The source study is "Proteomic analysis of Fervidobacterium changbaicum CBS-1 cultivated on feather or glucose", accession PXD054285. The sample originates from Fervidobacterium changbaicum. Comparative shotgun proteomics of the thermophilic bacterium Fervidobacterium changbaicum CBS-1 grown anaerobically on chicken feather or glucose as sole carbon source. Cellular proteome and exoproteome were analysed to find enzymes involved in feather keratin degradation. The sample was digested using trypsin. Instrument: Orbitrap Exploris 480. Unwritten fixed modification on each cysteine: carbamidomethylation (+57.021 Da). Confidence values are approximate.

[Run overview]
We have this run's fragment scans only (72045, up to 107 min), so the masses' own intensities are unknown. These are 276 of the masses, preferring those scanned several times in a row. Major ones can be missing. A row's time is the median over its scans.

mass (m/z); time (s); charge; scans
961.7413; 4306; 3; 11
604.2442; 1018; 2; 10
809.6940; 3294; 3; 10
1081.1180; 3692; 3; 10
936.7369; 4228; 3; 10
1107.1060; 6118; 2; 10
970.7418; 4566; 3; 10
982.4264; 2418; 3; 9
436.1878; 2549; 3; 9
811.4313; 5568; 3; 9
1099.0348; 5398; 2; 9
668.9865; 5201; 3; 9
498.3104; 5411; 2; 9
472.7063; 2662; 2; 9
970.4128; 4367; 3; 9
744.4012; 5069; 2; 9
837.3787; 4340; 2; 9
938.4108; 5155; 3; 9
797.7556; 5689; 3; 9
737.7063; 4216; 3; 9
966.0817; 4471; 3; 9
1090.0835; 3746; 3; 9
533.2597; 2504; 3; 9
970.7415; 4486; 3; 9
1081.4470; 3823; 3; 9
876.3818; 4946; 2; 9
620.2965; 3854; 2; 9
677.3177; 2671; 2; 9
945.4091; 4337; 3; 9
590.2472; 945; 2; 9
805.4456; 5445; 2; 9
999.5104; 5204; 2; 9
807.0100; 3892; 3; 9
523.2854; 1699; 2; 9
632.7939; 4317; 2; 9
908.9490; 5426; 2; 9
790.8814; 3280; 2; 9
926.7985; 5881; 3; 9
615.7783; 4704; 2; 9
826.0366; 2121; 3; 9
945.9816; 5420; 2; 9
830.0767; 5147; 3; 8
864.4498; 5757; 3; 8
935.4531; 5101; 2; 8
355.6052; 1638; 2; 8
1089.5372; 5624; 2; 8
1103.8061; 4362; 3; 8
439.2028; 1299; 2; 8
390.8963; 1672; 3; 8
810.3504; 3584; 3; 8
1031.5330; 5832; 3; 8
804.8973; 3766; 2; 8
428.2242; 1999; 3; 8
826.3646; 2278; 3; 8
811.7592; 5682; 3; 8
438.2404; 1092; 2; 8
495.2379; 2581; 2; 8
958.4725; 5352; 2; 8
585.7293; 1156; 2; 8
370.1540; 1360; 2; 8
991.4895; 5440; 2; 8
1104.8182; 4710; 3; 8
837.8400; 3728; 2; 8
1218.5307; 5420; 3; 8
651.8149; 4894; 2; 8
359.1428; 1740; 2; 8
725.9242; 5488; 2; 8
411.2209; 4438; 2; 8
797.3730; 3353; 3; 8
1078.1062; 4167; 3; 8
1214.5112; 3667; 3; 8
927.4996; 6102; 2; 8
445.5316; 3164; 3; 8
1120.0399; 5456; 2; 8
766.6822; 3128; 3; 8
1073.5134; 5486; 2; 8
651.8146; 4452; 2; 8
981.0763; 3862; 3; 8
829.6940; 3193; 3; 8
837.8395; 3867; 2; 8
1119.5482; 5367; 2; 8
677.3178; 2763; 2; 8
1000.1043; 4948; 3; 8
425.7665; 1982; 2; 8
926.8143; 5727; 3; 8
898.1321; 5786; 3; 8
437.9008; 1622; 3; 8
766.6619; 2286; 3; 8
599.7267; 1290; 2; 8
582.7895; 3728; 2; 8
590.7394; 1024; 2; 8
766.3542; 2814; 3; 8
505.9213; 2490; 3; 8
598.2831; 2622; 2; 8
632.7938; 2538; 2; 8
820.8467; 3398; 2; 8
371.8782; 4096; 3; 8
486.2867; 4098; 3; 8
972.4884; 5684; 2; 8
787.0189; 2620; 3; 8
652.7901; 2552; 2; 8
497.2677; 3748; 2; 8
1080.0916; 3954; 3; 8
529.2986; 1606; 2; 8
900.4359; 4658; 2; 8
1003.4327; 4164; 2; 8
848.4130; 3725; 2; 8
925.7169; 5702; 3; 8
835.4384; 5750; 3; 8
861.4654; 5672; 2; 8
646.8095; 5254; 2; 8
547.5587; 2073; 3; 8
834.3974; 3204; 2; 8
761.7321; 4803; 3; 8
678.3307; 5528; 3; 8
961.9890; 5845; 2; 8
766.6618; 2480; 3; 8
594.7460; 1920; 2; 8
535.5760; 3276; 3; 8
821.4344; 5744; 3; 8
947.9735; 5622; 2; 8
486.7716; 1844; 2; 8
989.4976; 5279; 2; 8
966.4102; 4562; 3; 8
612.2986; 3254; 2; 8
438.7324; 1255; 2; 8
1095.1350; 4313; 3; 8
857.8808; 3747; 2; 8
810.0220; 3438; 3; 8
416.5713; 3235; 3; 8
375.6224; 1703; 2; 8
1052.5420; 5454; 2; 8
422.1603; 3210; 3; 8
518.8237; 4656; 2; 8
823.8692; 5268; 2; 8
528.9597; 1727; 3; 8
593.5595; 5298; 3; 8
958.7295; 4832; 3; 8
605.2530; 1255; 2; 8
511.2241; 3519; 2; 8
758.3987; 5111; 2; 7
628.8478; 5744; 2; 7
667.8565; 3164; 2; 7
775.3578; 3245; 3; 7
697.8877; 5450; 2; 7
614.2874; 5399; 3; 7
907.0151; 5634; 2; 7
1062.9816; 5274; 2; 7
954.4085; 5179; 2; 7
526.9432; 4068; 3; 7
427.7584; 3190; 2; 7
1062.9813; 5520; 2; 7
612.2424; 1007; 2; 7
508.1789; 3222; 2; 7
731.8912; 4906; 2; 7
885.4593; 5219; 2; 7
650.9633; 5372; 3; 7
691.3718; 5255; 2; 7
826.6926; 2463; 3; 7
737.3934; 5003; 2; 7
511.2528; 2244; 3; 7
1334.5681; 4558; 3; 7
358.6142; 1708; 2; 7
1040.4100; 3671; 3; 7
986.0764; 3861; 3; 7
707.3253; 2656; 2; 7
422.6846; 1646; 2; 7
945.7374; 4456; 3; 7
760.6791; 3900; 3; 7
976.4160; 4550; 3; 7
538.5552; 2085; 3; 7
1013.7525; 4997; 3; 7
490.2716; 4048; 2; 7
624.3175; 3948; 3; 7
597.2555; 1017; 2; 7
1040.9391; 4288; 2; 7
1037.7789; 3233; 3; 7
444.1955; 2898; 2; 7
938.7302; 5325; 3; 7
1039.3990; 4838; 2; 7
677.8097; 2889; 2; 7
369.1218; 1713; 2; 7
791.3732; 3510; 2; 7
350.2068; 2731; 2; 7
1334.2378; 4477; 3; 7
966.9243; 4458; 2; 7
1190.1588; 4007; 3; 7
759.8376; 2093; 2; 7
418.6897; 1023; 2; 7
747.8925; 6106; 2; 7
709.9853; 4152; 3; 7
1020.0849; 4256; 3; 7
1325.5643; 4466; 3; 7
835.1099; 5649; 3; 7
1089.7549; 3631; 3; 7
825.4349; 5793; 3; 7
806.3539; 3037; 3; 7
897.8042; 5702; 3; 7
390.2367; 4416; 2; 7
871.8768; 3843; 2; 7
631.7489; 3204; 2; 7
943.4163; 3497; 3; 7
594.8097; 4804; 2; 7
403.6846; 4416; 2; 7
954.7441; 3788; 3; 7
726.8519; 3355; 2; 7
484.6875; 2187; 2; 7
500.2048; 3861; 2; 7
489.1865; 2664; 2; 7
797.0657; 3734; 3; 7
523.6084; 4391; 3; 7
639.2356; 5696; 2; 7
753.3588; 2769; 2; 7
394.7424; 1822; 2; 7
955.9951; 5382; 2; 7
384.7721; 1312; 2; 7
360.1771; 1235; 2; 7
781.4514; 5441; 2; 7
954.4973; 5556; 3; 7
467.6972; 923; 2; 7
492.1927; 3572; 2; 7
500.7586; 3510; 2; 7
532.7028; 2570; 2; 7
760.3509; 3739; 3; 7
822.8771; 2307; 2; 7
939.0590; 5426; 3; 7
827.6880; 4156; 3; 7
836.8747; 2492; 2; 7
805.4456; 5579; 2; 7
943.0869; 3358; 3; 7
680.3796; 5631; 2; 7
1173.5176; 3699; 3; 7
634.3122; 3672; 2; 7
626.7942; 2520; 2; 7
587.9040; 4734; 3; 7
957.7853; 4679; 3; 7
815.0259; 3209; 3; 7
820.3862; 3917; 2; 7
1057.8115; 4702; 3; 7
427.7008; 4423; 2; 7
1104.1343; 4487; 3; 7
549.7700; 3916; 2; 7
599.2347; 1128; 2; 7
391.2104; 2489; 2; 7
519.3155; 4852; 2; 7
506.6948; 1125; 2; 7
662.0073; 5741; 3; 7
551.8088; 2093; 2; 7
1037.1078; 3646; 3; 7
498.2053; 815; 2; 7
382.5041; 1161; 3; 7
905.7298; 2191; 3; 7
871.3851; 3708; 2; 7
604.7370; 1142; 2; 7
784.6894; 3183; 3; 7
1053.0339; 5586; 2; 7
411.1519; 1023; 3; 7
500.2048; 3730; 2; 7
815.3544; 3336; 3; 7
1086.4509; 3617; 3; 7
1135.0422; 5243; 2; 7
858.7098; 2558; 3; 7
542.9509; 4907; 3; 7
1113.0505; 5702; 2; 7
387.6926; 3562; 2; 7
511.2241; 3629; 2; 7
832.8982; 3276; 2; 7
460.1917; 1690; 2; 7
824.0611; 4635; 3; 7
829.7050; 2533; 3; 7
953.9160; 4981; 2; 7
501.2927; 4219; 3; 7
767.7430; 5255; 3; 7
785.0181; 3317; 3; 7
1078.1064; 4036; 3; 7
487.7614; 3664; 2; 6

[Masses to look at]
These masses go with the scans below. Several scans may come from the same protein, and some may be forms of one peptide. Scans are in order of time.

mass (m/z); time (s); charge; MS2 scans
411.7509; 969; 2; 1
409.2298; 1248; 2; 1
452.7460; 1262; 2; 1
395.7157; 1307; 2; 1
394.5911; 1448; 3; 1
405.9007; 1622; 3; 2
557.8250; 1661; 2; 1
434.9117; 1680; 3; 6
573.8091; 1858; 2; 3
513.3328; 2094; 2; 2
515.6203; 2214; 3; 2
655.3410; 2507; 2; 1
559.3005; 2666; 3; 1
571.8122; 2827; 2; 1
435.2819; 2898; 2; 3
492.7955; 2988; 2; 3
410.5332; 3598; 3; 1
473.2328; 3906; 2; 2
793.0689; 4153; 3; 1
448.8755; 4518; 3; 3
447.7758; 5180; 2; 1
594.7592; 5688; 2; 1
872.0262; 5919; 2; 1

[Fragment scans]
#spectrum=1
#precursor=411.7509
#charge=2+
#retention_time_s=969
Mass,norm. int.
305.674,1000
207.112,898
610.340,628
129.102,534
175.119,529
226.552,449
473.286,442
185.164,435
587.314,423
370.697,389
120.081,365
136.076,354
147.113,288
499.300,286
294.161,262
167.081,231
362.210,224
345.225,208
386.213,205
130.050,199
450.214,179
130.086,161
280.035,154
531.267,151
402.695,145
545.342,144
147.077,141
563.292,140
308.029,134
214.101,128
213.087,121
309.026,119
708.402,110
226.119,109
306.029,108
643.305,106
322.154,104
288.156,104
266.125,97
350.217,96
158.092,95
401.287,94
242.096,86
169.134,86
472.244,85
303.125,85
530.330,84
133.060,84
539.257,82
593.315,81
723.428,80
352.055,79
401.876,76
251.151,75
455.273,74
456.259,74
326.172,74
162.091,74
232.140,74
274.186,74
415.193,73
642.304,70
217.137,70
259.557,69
Match: VIHQLGR, confident, 99%
Fragment matches: 158.09 is y_1-NH3, 175.12 is y_1, 185.16 is a_2, 232.14 is y_2, 305.67 is y_5++, 345.23 is y_3, 350.22 is b_3, 455.27 is y_4-H2O, 456.26 is y_4-NH3, 473.29 is y_4, 593.32 is y_5-NH3, 610.34 is y_5, 723.43 is y_6

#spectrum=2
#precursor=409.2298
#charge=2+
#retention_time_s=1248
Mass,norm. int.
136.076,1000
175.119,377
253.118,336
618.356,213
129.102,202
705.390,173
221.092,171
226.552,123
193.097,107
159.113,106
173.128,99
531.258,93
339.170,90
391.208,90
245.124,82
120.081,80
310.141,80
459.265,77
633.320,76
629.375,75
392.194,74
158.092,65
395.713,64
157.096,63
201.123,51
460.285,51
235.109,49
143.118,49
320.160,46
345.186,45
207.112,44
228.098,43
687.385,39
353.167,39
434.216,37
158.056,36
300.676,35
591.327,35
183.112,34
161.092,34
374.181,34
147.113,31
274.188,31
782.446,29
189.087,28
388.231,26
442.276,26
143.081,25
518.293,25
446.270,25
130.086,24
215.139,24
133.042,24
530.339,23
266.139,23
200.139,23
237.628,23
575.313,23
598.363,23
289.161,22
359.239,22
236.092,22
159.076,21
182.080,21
Match: STGIAVGGR, leaning, 70%
Fragment matches: 158.09 is y_1-NH3, 161.09 is a_2, 175.12 is y_1, 189.09 is b_2, 228.10 is b_3-H2O, 289.16 is y_3, 388.23 is y_4, 459.27 is y_5, 629.38 is y_7

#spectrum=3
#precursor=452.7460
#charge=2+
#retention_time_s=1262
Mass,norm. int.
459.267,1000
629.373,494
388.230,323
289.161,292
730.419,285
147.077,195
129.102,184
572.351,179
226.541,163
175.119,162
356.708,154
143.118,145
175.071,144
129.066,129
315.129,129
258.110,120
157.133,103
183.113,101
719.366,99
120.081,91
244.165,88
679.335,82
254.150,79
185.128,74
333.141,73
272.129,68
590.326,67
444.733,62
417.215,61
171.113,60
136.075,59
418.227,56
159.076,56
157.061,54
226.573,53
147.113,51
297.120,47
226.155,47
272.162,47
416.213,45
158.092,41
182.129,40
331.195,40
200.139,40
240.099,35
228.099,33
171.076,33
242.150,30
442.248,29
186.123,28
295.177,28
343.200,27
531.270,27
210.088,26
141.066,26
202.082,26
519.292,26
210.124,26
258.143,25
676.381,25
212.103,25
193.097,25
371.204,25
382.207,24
Match: SSTGIAVGGR, confident, 99%
Fragment matches: 141.07 is int(TG-H2O), 143.12 is int(GI-CO), 147.08 is a_2, 157.06 is b_2-H2O, 157.13 is int(IA-CO), 158.09 is y_1-NH3, 159.08 is int(TG), 171.11 is int(GI), 175.07 is b_2, 175.12 is y_1, 185.13 is int(IA), 242.15 is int(GIA), 254.15 is int(TGI-H2O), 258.11 is b_3-H2O, 272.16 is int(TGI), 289.16 is y_3, 315.13 is b_4-H2O, 333.14 is b_4, 343.20 is int(TGIA), 356.71 is y_8-H2O++, 371.20 is y_4-NH3, 388.23 is y_4, 459.27 is y_5, 572.35 is y_6, 629.37 is y_7, 730.42 is y_8

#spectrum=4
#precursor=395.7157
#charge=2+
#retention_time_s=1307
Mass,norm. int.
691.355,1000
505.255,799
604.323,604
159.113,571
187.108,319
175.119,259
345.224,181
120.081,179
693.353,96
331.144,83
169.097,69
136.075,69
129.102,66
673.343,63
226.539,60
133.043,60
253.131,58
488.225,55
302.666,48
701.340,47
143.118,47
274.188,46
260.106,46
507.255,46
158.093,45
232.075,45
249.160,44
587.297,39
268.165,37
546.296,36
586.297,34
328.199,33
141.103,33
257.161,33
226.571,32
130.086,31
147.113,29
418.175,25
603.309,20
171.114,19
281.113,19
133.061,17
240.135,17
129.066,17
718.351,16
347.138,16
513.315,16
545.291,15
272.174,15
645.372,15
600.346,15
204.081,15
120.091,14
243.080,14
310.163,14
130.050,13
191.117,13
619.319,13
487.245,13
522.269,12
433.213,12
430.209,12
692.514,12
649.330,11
Match: VSVCAVR, confident, 99%
Fragment matches: 133.04 is imm. C(cam), 143.12 is int(AV-CO), 158.09 is y_1-NH3, 159.11 is a_2, 169.10 is b_2-H2O, 171.11 is int(AV), 175.12 is y_1, 187.11 is b_2, 204.08 is int(CA-CO), 232.08 is int(CA), 253.13 is y_4++, 257.16 is y_2-NH3, 260.11 is int(VC), 268.17 is b_3-H2O, 274.19 is y_2, 302.67 is y_5++, 328.20 is y_3-NH3, 331.14 is int(VCA), 345.22 is y_3, 347.14 is int(SVC), 418.18 is int(SVCA), 430.21 is int(VCAV), 487.25 is y_4-H2O, 488.23 is y_4-NH3, 505.26 is y_4, 587.30 is y_5-NH3, 604.32 is y_5, 673.34 is y_6-H2O, 691.36 is y_6

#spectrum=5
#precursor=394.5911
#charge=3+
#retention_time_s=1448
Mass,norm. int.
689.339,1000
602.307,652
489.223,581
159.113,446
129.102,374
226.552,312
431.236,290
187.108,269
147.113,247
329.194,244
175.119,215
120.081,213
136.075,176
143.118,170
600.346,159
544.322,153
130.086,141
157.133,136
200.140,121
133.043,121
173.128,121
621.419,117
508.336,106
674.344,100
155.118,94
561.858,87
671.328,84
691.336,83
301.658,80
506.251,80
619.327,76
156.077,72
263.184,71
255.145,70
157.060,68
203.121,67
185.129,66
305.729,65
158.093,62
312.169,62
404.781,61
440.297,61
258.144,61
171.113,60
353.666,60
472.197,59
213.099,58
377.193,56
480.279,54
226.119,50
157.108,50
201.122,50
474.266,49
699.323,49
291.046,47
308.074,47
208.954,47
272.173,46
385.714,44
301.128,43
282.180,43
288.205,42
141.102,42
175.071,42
Match: RRVIILGAAGR, fairly confident, 90%
Fragment matches: 157.11 is b_2++, 158.09 is y_1-NH3, 175.12 is y_1, 263.18 is b_4++, 404.78 is b_7++, 431.24 is y_5, 440.30 is b_8++, 508.34 is b_4-NH3, 544.32 is y_6, 621.42 is b_5-NH3

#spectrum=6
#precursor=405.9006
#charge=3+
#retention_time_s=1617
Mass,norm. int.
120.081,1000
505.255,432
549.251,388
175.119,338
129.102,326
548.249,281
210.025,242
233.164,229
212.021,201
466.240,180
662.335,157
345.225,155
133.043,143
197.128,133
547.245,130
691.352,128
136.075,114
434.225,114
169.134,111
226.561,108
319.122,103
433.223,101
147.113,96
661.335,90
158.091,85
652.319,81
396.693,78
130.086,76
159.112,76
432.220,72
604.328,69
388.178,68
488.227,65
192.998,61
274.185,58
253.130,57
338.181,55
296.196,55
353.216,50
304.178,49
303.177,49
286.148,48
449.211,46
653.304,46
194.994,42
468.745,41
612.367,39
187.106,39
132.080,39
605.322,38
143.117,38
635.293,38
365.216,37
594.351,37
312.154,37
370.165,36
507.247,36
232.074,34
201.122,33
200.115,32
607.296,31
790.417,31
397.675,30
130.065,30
Against scan 4, the neutral mass is about 425.26 Da heavier. Recurring here: scan 4's y_1, y_2, y_3, y_4, y_4++, y_5 and y_6. Shifted by that mass: scan 4's b_2 to 612.37 (b_6 here).
Match: TKPVVSVCAVR, confident, 99%
Fragment matches: 133.04 is imm. C(cam), 158.09 is y_1-NH3, 175.12 is y_1, 253.13 is y_4++, 274.19 is y_2, 296.20 is int(PVV), 345.23 is y_3, 488.23 is y_4-NH3, 505.26 is y_4, 594.35 is b_6-H2O, 604.33 is y_5, 612.37 is b_6, 691.35 is y_6, 790.42 is y_7

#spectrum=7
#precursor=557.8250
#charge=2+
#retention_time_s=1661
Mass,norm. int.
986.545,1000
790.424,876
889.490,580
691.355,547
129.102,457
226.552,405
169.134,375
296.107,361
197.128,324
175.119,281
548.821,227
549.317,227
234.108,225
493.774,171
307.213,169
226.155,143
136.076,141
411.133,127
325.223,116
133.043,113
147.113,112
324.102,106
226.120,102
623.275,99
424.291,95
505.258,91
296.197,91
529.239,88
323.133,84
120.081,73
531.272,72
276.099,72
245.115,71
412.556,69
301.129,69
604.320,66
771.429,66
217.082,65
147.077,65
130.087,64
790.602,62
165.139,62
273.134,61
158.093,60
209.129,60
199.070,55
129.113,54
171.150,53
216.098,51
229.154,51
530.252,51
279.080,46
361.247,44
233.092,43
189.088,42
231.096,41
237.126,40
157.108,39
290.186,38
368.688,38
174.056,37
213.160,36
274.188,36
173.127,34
Compared with scan 6, the neutral mass is about 101.04 Da lighter. Shared peaks include that scan's y_1, y_2, y_4, y_5, y_6 and y_7.
Match: KPVVSVCAVR, confident, 99%
Fragment matches: 129.11 is imm. R, 133.04 is imm. C(cam), 157.11 is y_1-H2O, 158.09 is y_1-NH3, 169.13 is int(PV-CO), 175.12 is y_1, 197.13 is int(PV), 209.13 is b_2-NH3, 226.16 is b_2, 274.19 is y_2, 296.20 is int(PVV), 307.21 is b_3-H2O, 325.22 is b_3, 424.29 is b_4, 493.77 is y_9++, 505.26 is y_4, 548.82 is parent-H2O++, 549.32 is parent-NH3++, 604.32 is y_5, 691.36 is y_6, 790.42 is y_7, 889.49 is y_8, 986.55 is y_9

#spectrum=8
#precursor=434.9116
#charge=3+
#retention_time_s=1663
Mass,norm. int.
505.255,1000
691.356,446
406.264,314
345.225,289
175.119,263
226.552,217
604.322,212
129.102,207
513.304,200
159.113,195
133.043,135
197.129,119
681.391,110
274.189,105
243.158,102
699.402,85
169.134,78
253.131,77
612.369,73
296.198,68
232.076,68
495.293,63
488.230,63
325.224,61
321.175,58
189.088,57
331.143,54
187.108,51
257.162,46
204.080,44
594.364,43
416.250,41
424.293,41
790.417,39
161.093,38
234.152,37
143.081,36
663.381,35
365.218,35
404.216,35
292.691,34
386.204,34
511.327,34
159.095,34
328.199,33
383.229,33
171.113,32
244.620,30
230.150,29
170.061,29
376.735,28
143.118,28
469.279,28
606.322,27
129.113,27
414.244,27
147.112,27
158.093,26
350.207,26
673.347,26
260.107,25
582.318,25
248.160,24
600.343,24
Against scan 6, the neutral mass is about 87.03 Da heavier. Recurring here: scan 6's y_1, y_2, y_3, y_4, y_4++, y_5, y_6 and y_7. Shifted by that mass: that scan's b_6 to 699.40 (b_7 here).
Match: STKPVVSVCAVR, confident, 99%
Fragment matches: 129.11 is imm. R, 133.04 is imm. C(cam), 143.12 is int(AV-CO), 158.09 is y_1-NH3, 159.10 is b_3++, 159.11 is int(VS-CO), 161.09 is a_2, 169.13 is int(PV-CO), 171.11 is int(AV), 175.12 is y_1, 187.11 is int(VS), 189.09 is b_2, 197.13 is int(PV), 204.08 is int(CA-CO), 230.15 is int(TK), 232.08 is int(CA), 244.62 is y_4-NH3++, 253.13 is y_4++, 257.16 is y_2-NH3, 260.11 is int(VC), 274.19 is y_2, 296.20 is int(PVV), 325.22 is int(KPV), 328.20 is y_3-NH3, 331.14 is int(VCA), 345.23 is y_3, 350.21 is b_7++, 383.23 is int(PVVS), 424.29 is int(KPVV), 488.23 is y_4-NH3, 495.29 is b_5-H2O, 505.26 is y_4, 513.30 is b_5, 594.36 is b_6-H2O, 604.32 is y_5, 612.37 is b_6, 673.35 is y_6-H2O, 681.39 is b_7-H2O, 691.36 is y_6, 699.40 is b_7, 790.42 is y_7

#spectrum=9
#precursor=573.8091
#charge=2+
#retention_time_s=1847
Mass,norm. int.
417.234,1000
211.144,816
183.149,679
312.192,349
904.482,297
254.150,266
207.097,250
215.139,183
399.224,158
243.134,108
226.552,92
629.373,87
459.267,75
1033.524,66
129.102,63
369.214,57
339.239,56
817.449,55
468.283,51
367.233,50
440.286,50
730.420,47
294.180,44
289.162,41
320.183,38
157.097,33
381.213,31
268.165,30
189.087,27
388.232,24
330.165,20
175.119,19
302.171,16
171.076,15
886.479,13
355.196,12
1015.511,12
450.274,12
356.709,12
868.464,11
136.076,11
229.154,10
Against scan 3, the neutral mass is about 242.13 Da heavier. Recurring here: scan 3's y_1, y_3, y_4, y_5, y_7 and y_8.
Match: IESSTGIAVGGR, confident, 99%
Fragment matches: 175.12 is y_1, 215.14 is a_2, 243.13 is b_2, 289.16 is y_3, 302.17 is a_3, 330.17 is b_3, 356.71 is y_8-H2O++, 388.23 is y_4, 459.27 is y_5, 629.37 is y_7, 730.42 is y_8, 817.45 is y_9, 886.48 is y_10-H2O, 904.48 is y_10, 1015.51 is y_11-H2O, 1033.52 is y_11

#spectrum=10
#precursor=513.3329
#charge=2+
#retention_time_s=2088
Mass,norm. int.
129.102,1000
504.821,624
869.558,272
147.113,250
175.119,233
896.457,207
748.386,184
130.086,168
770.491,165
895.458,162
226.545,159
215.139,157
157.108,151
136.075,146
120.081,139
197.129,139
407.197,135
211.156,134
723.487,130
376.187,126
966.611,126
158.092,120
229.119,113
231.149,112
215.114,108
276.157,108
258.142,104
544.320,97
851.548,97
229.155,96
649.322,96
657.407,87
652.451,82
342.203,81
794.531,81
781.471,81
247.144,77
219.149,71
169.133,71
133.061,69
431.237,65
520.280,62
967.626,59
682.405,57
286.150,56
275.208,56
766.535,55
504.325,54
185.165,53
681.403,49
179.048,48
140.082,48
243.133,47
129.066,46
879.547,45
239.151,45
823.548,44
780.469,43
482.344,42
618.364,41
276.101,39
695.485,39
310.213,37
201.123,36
Against scan 5, the neutral mass is about 156.10 Da lighter. Shared peaks include scan 5's y_1, y_5 and y_6.
Match: RVIILGAAGR, confident, 99%
Fragment matches: 157.11 is y_1-H2O, 158.09 is y_1-NH3, 175.12 is y_1, 215.11 is y_2-NH3, 239.15 is b_2-NH3, 286.15 is y_3-NH3, 431.24 is y_5, 482.34 is b_4, 504.33 is parent-H2O++, 504.82 is parent-NH3++, 544.32 is y_6, 652.45 is b_6, 657.41 is y_7, 723.49 is b_7, 766.54 is a_8, 770.49 is y_8, 794.53 is b_8, 823.55 is a_9, 851.55 is b_9, 869.56 is y_9

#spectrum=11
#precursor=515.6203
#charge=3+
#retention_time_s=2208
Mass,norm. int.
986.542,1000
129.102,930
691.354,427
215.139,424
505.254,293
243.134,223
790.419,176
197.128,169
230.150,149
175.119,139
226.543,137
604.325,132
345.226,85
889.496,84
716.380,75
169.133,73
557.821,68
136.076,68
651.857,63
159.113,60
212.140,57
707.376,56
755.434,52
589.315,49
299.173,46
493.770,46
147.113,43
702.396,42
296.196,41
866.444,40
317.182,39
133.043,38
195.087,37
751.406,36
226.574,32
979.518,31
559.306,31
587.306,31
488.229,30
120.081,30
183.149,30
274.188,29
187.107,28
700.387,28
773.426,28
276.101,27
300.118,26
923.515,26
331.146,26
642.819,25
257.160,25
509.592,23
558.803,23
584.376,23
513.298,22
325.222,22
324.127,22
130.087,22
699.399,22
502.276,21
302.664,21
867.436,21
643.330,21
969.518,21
Against scan 8, this peptide measures about 242.13 Da heavier. The peaks in common include that scan's y_1, y_2, y_3, y_4, y_5, y_6 and y_7. Moved by the same mass: scan 8's b_5 to 755.43 (b_7 here).
Match: IESTKPVVSVCAVR, confident, 99%
Fragment matches: 133.04 is imm. C(cam), 159.11 is int(VS-CO), 169.13 is int(PV-CO), 175.12 is y_1, 187.11 is int(VS), 197.13 is int(PV), 212.14 is int(TK-H2O), 215.14 is a_2, 230.15 is int(TK), 243.13 is b_2, 257.16 is y_2-NH3, 274.19 is y_2, 296.20 is int(PVV), 299.17 is int(STK-H2O), 302.66 is y_5++, 317.18 is int(STK), 325.22 is int(KPV), 345.23 is y_3, 488.23 is y_4-NH3, 493.77 is y_9++, 505.25 is y_4, 557.82 is y_10++, 559.31 is b_5, 587.31 is y_5-NH3, 604.33 is y_5, 651.86 is y_12++, 691.35 is y_6, 707.38 is y_13-H2O++, 716.38 is y_13++, 755.43 is b_7, 790.42 is y_7, 889.50 is y_8, 923.52 is b_9-H2O, 969.52 is y_9-NH3, 986.54 is y_9

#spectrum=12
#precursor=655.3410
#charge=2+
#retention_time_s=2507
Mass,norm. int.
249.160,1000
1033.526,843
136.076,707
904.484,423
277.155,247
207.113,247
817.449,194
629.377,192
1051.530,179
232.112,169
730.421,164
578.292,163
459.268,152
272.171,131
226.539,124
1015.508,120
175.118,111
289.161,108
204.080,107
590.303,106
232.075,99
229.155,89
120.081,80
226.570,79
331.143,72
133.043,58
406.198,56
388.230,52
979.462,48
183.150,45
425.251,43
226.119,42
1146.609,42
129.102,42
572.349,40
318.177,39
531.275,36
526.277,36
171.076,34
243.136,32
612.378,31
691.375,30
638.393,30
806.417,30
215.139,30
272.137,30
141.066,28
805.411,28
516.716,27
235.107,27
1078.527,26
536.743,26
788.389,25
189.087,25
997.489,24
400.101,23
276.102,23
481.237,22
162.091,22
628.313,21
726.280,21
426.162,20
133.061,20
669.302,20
Relative to scan 9, the neutral mass is about 163.06 Da heavier. The peaks in common include scan 9's y_3, y_4, y_5, y_7, y_8, y_9, y_10 and y_11. Moved by the same mass: scan 9's b_2 to 406.20 (b_3 here).
Match: YIESSTGIAVGGR, confident, 99%
Fragment matches: 136.08 is imm. Y, 171.08 is int(ST-H2O), 175.12 is y_1, 189.09 is int(ST), 249.16 is a_2, 272.14 is y_3-NH3, 277.16 is b_2, 289.16 is y_3, 388.23 is y_4, 406.20 is b_3, 459.27 is y_5, 572.35 is y_6, 629.38 is y_7, 730.42 is y_8, 817.45 is y_9, 904.48 is y_10, 1015.51 is y_11-H2O, 1033.53 is y_11, 1078.53 is b_11, 1146.61 is y_12

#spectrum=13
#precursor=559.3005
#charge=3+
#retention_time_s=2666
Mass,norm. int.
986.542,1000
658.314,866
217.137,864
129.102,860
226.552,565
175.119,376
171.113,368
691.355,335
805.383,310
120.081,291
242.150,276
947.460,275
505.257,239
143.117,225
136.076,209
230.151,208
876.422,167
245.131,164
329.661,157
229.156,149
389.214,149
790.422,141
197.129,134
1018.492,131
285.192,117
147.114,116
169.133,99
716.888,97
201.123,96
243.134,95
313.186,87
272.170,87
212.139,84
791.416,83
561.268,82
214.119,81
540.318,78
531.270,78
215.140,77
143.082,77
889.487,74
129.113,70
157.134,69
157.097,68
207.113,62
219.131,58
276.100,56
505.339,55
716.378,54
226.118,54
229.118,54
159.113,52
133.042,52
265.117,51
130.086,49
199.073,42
Relative to scan 11, the neutral mass is about 131.04 Da heavier. The peaks in common include that scan's y_1, y_4, y_6, y_7, y_8, y_9 and y_13++.
Match: MIESTKPVVSVCAVR, confident, 99%
Fragment matches: 129.11 is imm. R, 133.04 is imm. C(cam), 175.12 is y_1, 217.14 is a_2, 245.13 is b_2, 505.26 is y_4, 691.36 is y_6, 716.38 is y_13++, 790.42 is y_7, 889.49 is y_8, 986.54 is y_9

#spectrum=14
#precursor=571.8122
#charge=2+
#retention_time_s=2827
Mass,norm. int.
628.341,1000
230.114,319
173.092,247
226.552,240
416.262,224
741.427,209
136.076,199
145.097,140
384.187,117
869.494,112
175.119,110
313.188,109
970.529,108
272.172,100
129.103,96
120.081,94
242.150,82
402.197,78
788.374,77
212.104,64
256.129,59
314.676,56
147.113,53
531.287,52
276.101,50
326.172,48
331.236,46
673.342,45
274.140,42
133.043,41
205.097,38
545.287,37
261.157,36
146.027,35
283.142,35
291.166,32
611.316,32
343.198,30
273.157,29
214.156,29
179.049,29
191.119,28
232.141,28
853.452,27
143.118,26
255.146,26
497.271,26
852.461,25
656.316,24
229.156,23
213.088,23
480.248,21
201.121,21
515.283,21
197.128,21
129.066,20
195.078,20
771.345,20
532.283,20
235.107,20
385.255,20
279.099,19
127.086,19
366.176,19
Match: TATQIPDIAGR, confident, 99%
Fragment matches: 129.07 is int(AG), 145.10 is a_2, 173.09 is b_2, 175.12 is y_1, 212.10 is int(TQ-H2O), 213.09 is int(PD), 214.16 is int(QI-CO), 230.11 is int(TQ), 232.14 is y_2, 242.15 is int(QI), 256.13 is b_3-H2O, 274.14 is b_3, 314.68 is y_6++, 326.17 is int(IPD), 343.20 is int(TQI), 384.19 is b_4-H2O, 402.20 is b_4, 416.26 is y_4, 497.27 is b_5-H2O, 515.28 is b_5, 531.29 is y_5, 611.32 is y_6-NH3, 628.34 is y_6, 741.43 is y_7, 852.46 is y_8-NH3, 970.53 is y_9

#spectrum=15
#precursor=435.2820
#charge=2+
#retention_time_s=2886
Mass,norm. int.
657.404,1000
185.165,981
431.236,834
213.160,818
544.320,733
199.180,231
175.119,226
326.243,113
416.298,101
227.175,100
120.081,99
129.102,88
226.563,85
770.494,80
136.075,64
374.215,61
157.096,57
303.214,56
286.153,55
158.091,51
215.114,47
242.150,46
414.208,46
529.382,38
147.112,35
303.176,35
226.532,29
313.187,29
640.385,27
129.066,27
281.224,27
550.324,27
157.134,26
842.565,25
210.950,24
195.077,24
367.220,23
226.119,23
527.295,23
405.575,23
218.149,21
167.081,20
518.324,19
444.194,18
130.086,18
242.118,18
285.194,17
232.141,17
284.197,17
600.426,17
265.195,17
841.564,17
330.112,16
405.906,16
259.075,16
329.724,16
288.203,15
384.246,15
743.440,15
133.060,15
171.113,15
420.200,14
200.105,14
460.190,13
Compared with scan 10, this peptide measures about 156.10 Da lighter. Shared peaks include scan 10's y_1, y_5, y_6, y_7 and y_8. Moved by the same mass: scan 10's b_4 to 326.24 (b_3 here).
Match: VIILGAAGR, confident, 99%
Fragment matches: 129.07 is int(GA), 158.09 is y_1-NH3, 171.11 is int(LG), 175.12 is y_1, 185.17 is a_2, 199.18 is int(II-CO), 213.16 is b_2, 215.11 is y_2-NH3, 227.18 is int(II), 232.14 is y_2, 242.15 is int(LGA), 284.20 is int(ILG), 286.15 is y_3-NH3, 303.18 is y_3, 313.19 is int(LGAA), 326.24 is b_3, 374.22 is y_4, 414.21 is y_5-NH3, 431.24 is y_5, 527.30 is y_6-NH3, 544.32 is y_6, 657.40 is y_7, 770.49 is y_8

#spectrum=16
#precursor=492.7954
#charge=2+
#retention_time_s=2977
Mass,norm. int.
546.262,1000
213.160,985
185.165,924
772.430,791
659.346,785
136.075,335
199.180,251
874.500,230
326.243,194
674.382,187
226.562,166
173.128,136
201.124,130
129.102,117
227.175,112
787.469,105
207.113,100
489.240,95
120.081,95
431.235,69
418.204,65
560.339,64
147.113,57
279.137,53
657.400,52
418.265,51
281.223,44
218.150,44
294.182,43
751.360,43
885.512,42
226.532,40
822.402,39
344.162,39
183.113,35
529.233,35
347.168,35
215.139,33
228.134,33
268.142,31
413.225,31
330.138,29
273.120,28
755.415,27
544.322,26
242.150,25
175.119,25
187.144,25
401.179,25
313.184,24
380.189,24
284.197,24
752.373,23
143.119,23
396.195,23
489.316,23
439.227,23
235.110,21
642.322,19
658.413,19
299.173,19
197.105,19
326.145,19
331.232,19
Against scan 15, the neutral mass is about 115.03 Da heavier. Recurring here: scan 15's b_2 and b_3. Shifted by that mass: that scan's y_2 to 347.17 (y_3 here), y_3 to 418.20 (y_4 here), y_4 to 489.24 (y_5 here), y_5 to 546.26 (y_6 here), y_6 to 659.35 (y_7 here).
Match: VIILGAAGRD, confident, 99%
Fragment matches: 185.17 is a_2, 199.18 is int(II-CO), 213.16 is b_2, 227.18 is int(II), 242.15 is int(LGA), 273.12 is y_2-NH3, 284.20 is int(ILG), 313.18 is int(LGAA), 326.24 is b_3, 330.14 is y_3-NH3, 347.17 is y_3, 401.18 is y_4-NH3, 418.20 is y_4, 489.24 is y_5, 529.23 is y_6-NH3, 546.26 is y_6, 642.32 is y_7-NH3, 659.35 is y_7, 772.43 is y_8, 885.51 is y_9

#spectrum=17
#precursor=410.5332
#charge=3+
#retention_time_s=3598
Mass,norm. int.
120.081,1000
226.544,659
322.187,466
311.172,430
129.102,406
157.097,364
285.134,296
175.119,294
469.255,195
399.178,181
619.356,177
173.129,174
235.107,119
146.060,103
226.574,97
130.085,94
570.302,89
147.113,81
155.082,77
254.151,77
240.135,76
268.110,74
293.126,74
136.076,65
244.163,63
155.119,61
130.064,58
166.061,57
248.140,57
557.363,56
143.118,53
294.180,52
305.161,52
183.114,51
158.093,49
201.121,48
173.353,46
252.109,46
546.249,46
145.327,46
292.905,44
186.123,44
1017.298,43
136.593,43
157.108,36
Match: FHNFNTFFR, confident, 99%
Fragment matches: 120.08 is imm. F, 157.11 is y_1-H2O, 158.09 is y_1-NH3, 175.12 is y_1, 285.13 is b_2, 305.16 is y_2-NH3, 322.19 is y_2, 399.18 is b_3, 469.26 is y_3, 546.25 is b_4, 570.30 is y_4

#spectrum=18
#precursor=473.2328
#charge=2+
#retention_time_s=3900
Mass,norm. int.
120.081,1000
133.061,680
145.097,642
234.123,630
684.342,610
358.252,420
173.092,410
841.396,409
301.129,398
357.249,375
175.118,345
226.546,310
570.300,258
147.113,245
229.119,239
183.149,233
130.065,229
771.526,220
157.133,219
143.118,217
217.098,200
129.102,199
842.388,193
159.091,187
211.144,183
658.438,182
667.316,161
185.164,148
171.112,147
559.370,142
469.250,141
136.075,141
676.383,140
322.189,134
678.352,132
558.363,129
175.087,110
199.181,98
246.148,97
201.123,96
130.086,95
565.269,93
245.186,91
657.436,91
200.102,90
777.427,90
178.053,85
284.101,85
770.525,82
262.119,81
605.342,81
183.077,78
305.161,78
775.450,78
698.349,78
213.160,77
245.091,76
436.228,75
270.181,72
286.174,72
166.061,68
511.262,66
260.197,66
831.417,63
Relative to scan 17, the neutral mass is about 284.13 Da lighter. The peaks in common include that scan's y_1, y_2, y_3 and y_4. Shifted by that mass: that scan's b_4 to 262.12 (b_2 here).
Match: NFNTFFR, confident, 99%
Fragment matches: 120.08 is imm. F, 175.12 is y_1, 234.12 is a_2, 245.09 is b_2-NH3, 262.12 is b_2, 305.16 is y_2-NH3, 322.19 is y_2, 469.25 is y_3, 570.30 is y_4, 667.32 is y_5-NH3, 684.34 is y_5, 831.42 is y_6

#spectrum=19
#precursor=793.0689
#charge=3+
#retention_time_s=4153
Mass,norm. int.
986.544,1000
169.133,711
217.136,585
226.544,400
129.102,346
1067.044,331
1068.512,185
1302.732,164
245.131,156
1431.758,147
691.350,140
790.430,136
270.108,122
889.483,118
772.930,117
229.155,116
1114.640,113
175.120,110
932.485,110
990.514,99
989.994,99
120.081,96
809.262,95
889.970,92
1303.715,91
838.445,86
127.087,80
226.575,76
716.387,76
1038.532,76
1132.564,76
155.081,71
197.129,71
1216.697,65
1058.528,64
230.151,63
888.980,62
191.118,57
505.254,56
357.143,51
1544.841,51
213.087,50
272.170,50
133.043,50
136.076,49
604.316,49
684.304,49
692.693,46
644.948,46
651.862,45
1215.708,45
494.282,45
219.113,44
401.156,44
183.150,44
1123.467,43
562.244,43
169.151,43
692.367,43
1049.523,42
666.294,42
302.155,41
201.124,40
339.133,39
Compared with scan 13, this peptide measures about 701.31 Da heavier. Shared peaks include scan 13's y_1, y_4, y_6, y_7, y_8, y_9 and y_13++.
Match: LMGPDSTMIESTKPVVSVCAVR, confident, 99%
Fragment matches: 127.09 is int(GP-CO), 133.04 is imm. C(cam), 155.08 is int(GP), 169.13 is int(PV-CO), 175.12 is y_1, 197.13 is int(PV), 213.09 is int(PD), 217.14 is a_2, 230.15 is int(TK), 245.13 is b_2, 270.11 is int(GPD), 302.16 is b_3, 357.14 is int(GPDS), 505.25 is y_4, 604.32 is y_5, 651.86 is y_12++, 684.30 is b_7-H2O, 691.35 is y_6, 716.39 is y_13++, 772.93 is y_14++, 790.43 is y_7, 838.45 is y_15++, 888.98 is y_16++, 889.48 is y_8, 932.49 is y_17++, 986.54 is y_9, 989.99 is y_18++, 1038.53 is y_19++, 1058.53 is y_20-NH3++, 1067.04 is y_20++, 1114.64 is y_10, 1132.56 is y_21++, 1215.71 is y_11, 1302.73 is y_12, 1431.76 is y_13, 1544.84 is y_14

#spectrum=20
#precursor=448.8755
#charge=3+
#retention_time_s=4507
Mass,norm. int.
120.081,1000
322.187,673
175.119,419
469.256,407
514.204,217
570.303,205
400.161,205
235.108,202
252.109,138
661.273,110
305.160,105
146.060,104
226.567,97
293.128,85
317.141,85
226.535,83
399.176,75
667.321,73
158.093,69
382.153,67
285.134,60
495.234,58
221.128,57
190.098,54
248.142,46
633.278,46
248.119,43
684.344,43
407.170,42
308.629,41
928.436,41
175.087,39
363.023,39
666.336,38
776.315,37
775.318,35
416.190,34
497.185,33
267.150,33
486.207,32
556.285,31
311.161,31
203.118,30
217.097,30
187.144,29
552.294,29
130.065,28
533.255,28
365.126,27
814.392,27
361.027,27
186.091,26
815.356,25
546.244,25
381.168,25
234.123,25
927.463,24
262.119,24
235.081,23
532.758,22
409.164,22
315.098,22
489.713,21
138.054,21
Relative to scan 17, the neutral mass is about 115.03 Da heavier. The peaks in common include that scan's y_1, y_2, y_3 and y_4. Shifted by that mass: scan 17's b_2 to 400.16 (b_3 here), b_3 to 514.20 (b_4 here), b_4 to 661.27 (b_5 here).
Match: DFHNFNTFFR, confident, 99%
Fragment matches: 120.08 is imm. F, 158.09 is y_1-NH3, 175.12 is y_1, 234.12 is int(NF-CO), 235.11 is a_2, 252.11 is int(HN), 262.12 is int(NF), 285.13 is int(FH), 305.16 is y_2-NH3, 322.19 is y_2, 382.15 is b_3-H2O, 399.18 is int(FHN), 400.16 is b_3, 469.26 is y_3, 486.21 is a_4, 514.20 is b_4, 532.76 is y_8-H2O++, 533.26 is y_8-H2O++ M+1, 546.24 is int(FHNF), 552.29 is y_4-H2O, 570.30 is y_4, 633.28 is a_5, 661.27 is b_5, 666.34 is y_5-H2O, 667.32 is y_5-NH3, 684.34 is y_5, 775.32 is b_6, 814.39 is y_6-NH3, 928.44 is y_7-NH3

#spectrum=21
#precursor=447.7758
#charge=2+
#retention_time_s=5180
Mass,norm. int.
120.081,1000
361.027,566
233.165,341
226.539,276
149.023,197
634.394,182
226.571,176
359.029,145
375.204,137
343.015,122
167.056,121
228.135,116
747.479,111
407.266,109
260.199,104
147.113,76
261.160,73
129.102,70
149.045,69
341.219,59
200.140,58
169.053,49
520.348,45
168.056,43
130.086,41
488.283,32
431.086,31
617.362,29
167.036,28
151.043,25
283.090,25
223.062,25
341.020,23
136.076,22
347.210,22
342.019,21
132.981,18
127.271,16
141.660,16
Match: FLNLFLK, confident, 99%
Fragment matches: 120.08 is imm. F, 129.10 is y_1-H2O, 130.09 is y_1-NH3, 147.11 is y_1, 200.14 is int(LN-CO), 228.14 is int(LN), 233.17 is a_2, 260.20 is y_2, 261.16 is b_2, 341.22 is int(LNL), 347.21 is a_3, 375.20 is b_3, 407.27 is y_3, 488.28 is b_4, 520.35 is y_4, 617.36 is y_5-NH3, 634.39 is y_5, 747.48 is y_6

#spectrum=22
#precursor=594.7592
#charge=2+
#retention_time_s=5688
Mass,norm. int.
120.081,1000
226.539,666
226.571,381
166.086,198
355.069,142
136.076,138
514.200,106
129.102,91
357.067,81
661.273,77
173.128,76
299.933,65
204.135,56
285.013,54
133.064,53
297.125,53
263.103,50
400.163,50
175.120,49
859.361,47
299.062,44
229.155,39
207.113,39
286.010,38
Against scan 20, the neutral mass is about 156.10 Da lighter. The peaks in common include that scan's b_3, b_4 and b_5. Shifted by that mass: that scan's y_2 to 166.09 (y_1 here).
Match: DFHNFNTFF, confident, 99%
Fragment matches: 120.08 is imm. F, 166.09 is y_1, 263.10 is b_2, 400.16 is b_3, 514.20 is b_4, 661.27 is b_5

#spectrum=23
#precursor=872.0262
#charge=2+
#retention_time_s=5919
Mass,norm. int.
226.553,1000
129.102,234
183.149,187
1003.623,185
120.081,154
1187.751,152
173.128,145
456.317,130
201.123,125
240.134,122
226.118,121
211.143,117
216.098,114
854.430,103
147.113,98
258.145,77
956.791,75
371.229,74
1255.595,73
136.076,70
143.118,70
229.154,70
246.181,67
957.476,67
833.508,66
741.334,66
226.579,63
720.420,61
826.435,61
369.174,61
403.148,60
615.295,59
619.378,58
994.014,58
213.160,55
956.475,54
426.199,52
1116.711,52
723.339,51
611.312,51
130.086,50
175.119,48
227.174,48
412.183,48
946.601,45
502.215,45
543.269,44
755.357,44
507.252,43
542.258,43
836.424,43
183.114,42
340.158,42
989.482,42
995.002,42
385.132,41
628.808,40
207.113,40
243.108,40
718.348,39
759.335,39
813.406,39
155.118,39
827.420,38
Match: SIANGIALGIITYPIVK, confident, 99%
Fragment matches: 129.10 is y_1-H2O, 130.09 is y_1-NH3, 136.08 is imm. Y, 147.11 is y_1, 173.13 is a_2, 183.11 is b_2-H2O, 201.12 is b_2, 229.15 is y_2-NH3, 243.11 is int(ANG), 246.18 is y_2, 369.17 is b_4-NH3, 426.20 is b_5-NH3, 456.32 is y_4, 619.38 is y_5, 720.42 is y_6, 833.51 is y_7, 946.60 is y_8, 1003.62 is y_9, 1116.71 is y_10, 1187.75 is y_11

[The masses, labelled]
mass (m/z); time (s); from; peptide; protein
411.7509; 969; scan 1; VIHQLGR; Sodium ion-translocating decarboxylase subunit beta (A0AAE5XBR1)
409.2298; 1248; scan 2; STGIAVGGR (uncertain); NCS2 family permease (A0ABX5QUH0), if the peptide is right
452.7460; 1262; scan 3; SSTGIAVGGR; NCS2 family permease (A0ABX5QUH0)
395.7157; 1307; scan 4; VSVCAVR; GTPase (A0ABX5QQP5)
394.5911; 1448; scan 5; RRVIILGAAGR; GTPase (A0ABX5QQP5)
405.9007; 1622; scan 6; TKPVVSVCAVR; GTPase (A0ABX5QQP5)
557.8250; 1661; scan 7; KPVVSVCAVR; GTPase (A0ABX5QQP5)
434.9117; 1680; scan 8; STKPVVSVCAVR; GTPase (A0ABX5QQP5)
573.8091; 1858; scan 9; IESSTGIAVGGR; NCS2 family permease (A0ABX5QUH0)
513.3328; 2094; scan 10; RVIILGAAGR; GTPase (A0ABX5QQP5)
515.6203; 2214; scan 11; IESTKPVVSVCAVR; GTPase (A0ABX5QQP5)
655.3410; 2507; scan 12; YIESSTGIAVGGR; NCS2 family permease (A0ABX5QUH0)
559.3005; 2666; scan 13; MIESTKPVVSVCAVR; GTPase (A0ABX5QQP5)
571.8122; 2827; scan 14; TATQIPDIAGR; GTPase (A0ABX5QQP5)
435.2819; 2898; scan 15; VIILGAAGR; GTPase (A0ABX5QQP5)
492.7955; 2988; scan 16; VIILGAAGRD; GTPase (A0ABX5QQP5)
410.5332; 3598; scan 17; FHNFNTFFR; GTPase (A0ABX5QQP5)
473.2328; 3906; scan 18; NFNTFFR; GTPase (A0ABX5QQP5)
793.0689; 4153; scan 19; LMGPDSTMIESTKPVVSVCAVR; GTPase (A0ABX5QQP5)
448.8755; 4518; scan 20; DFHNFNTFFR; GTPase (A0ABX5QQP5)
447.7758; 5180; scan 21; FLNLFLK; Sodium ion-translocating decarboxylase subunit beta (A0AAE5XBR1)
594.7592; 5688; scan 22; DFHNFNTFF; GTPase (A0ABX5QQP5)
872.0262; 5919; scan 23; SIANGIALGIITYPIVK; NCS2 family permease (A0ABX5QUH0)

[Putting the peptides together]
- Scans 1 and 21: 2 peptides of Sodium ion-translocating decarboxylase subunit beta (CBS1_05835, A0AAE5XBR1). These scans cover residues 305-311 and 332-338 of its 375 residues.
- Scans 3, 9, 12 and 23: 4 peptides of NCS2 family permease (CBS1_10130, A0ABX5QUH0). These scans cover residues 326-338 and 409-425 of its 454 residues. Scan 2 may belong here too.
- Scans 4, 5, 6, 7, 8, 10, 11, 13, 14, 15, 16, 17, 18, 19, 20 and 22: 16 peptides of GTPase (CBS1_02390, A0ABX5QQP5). These scans cover residues 6-26, 37-47 and 110-131 of its 447 residues.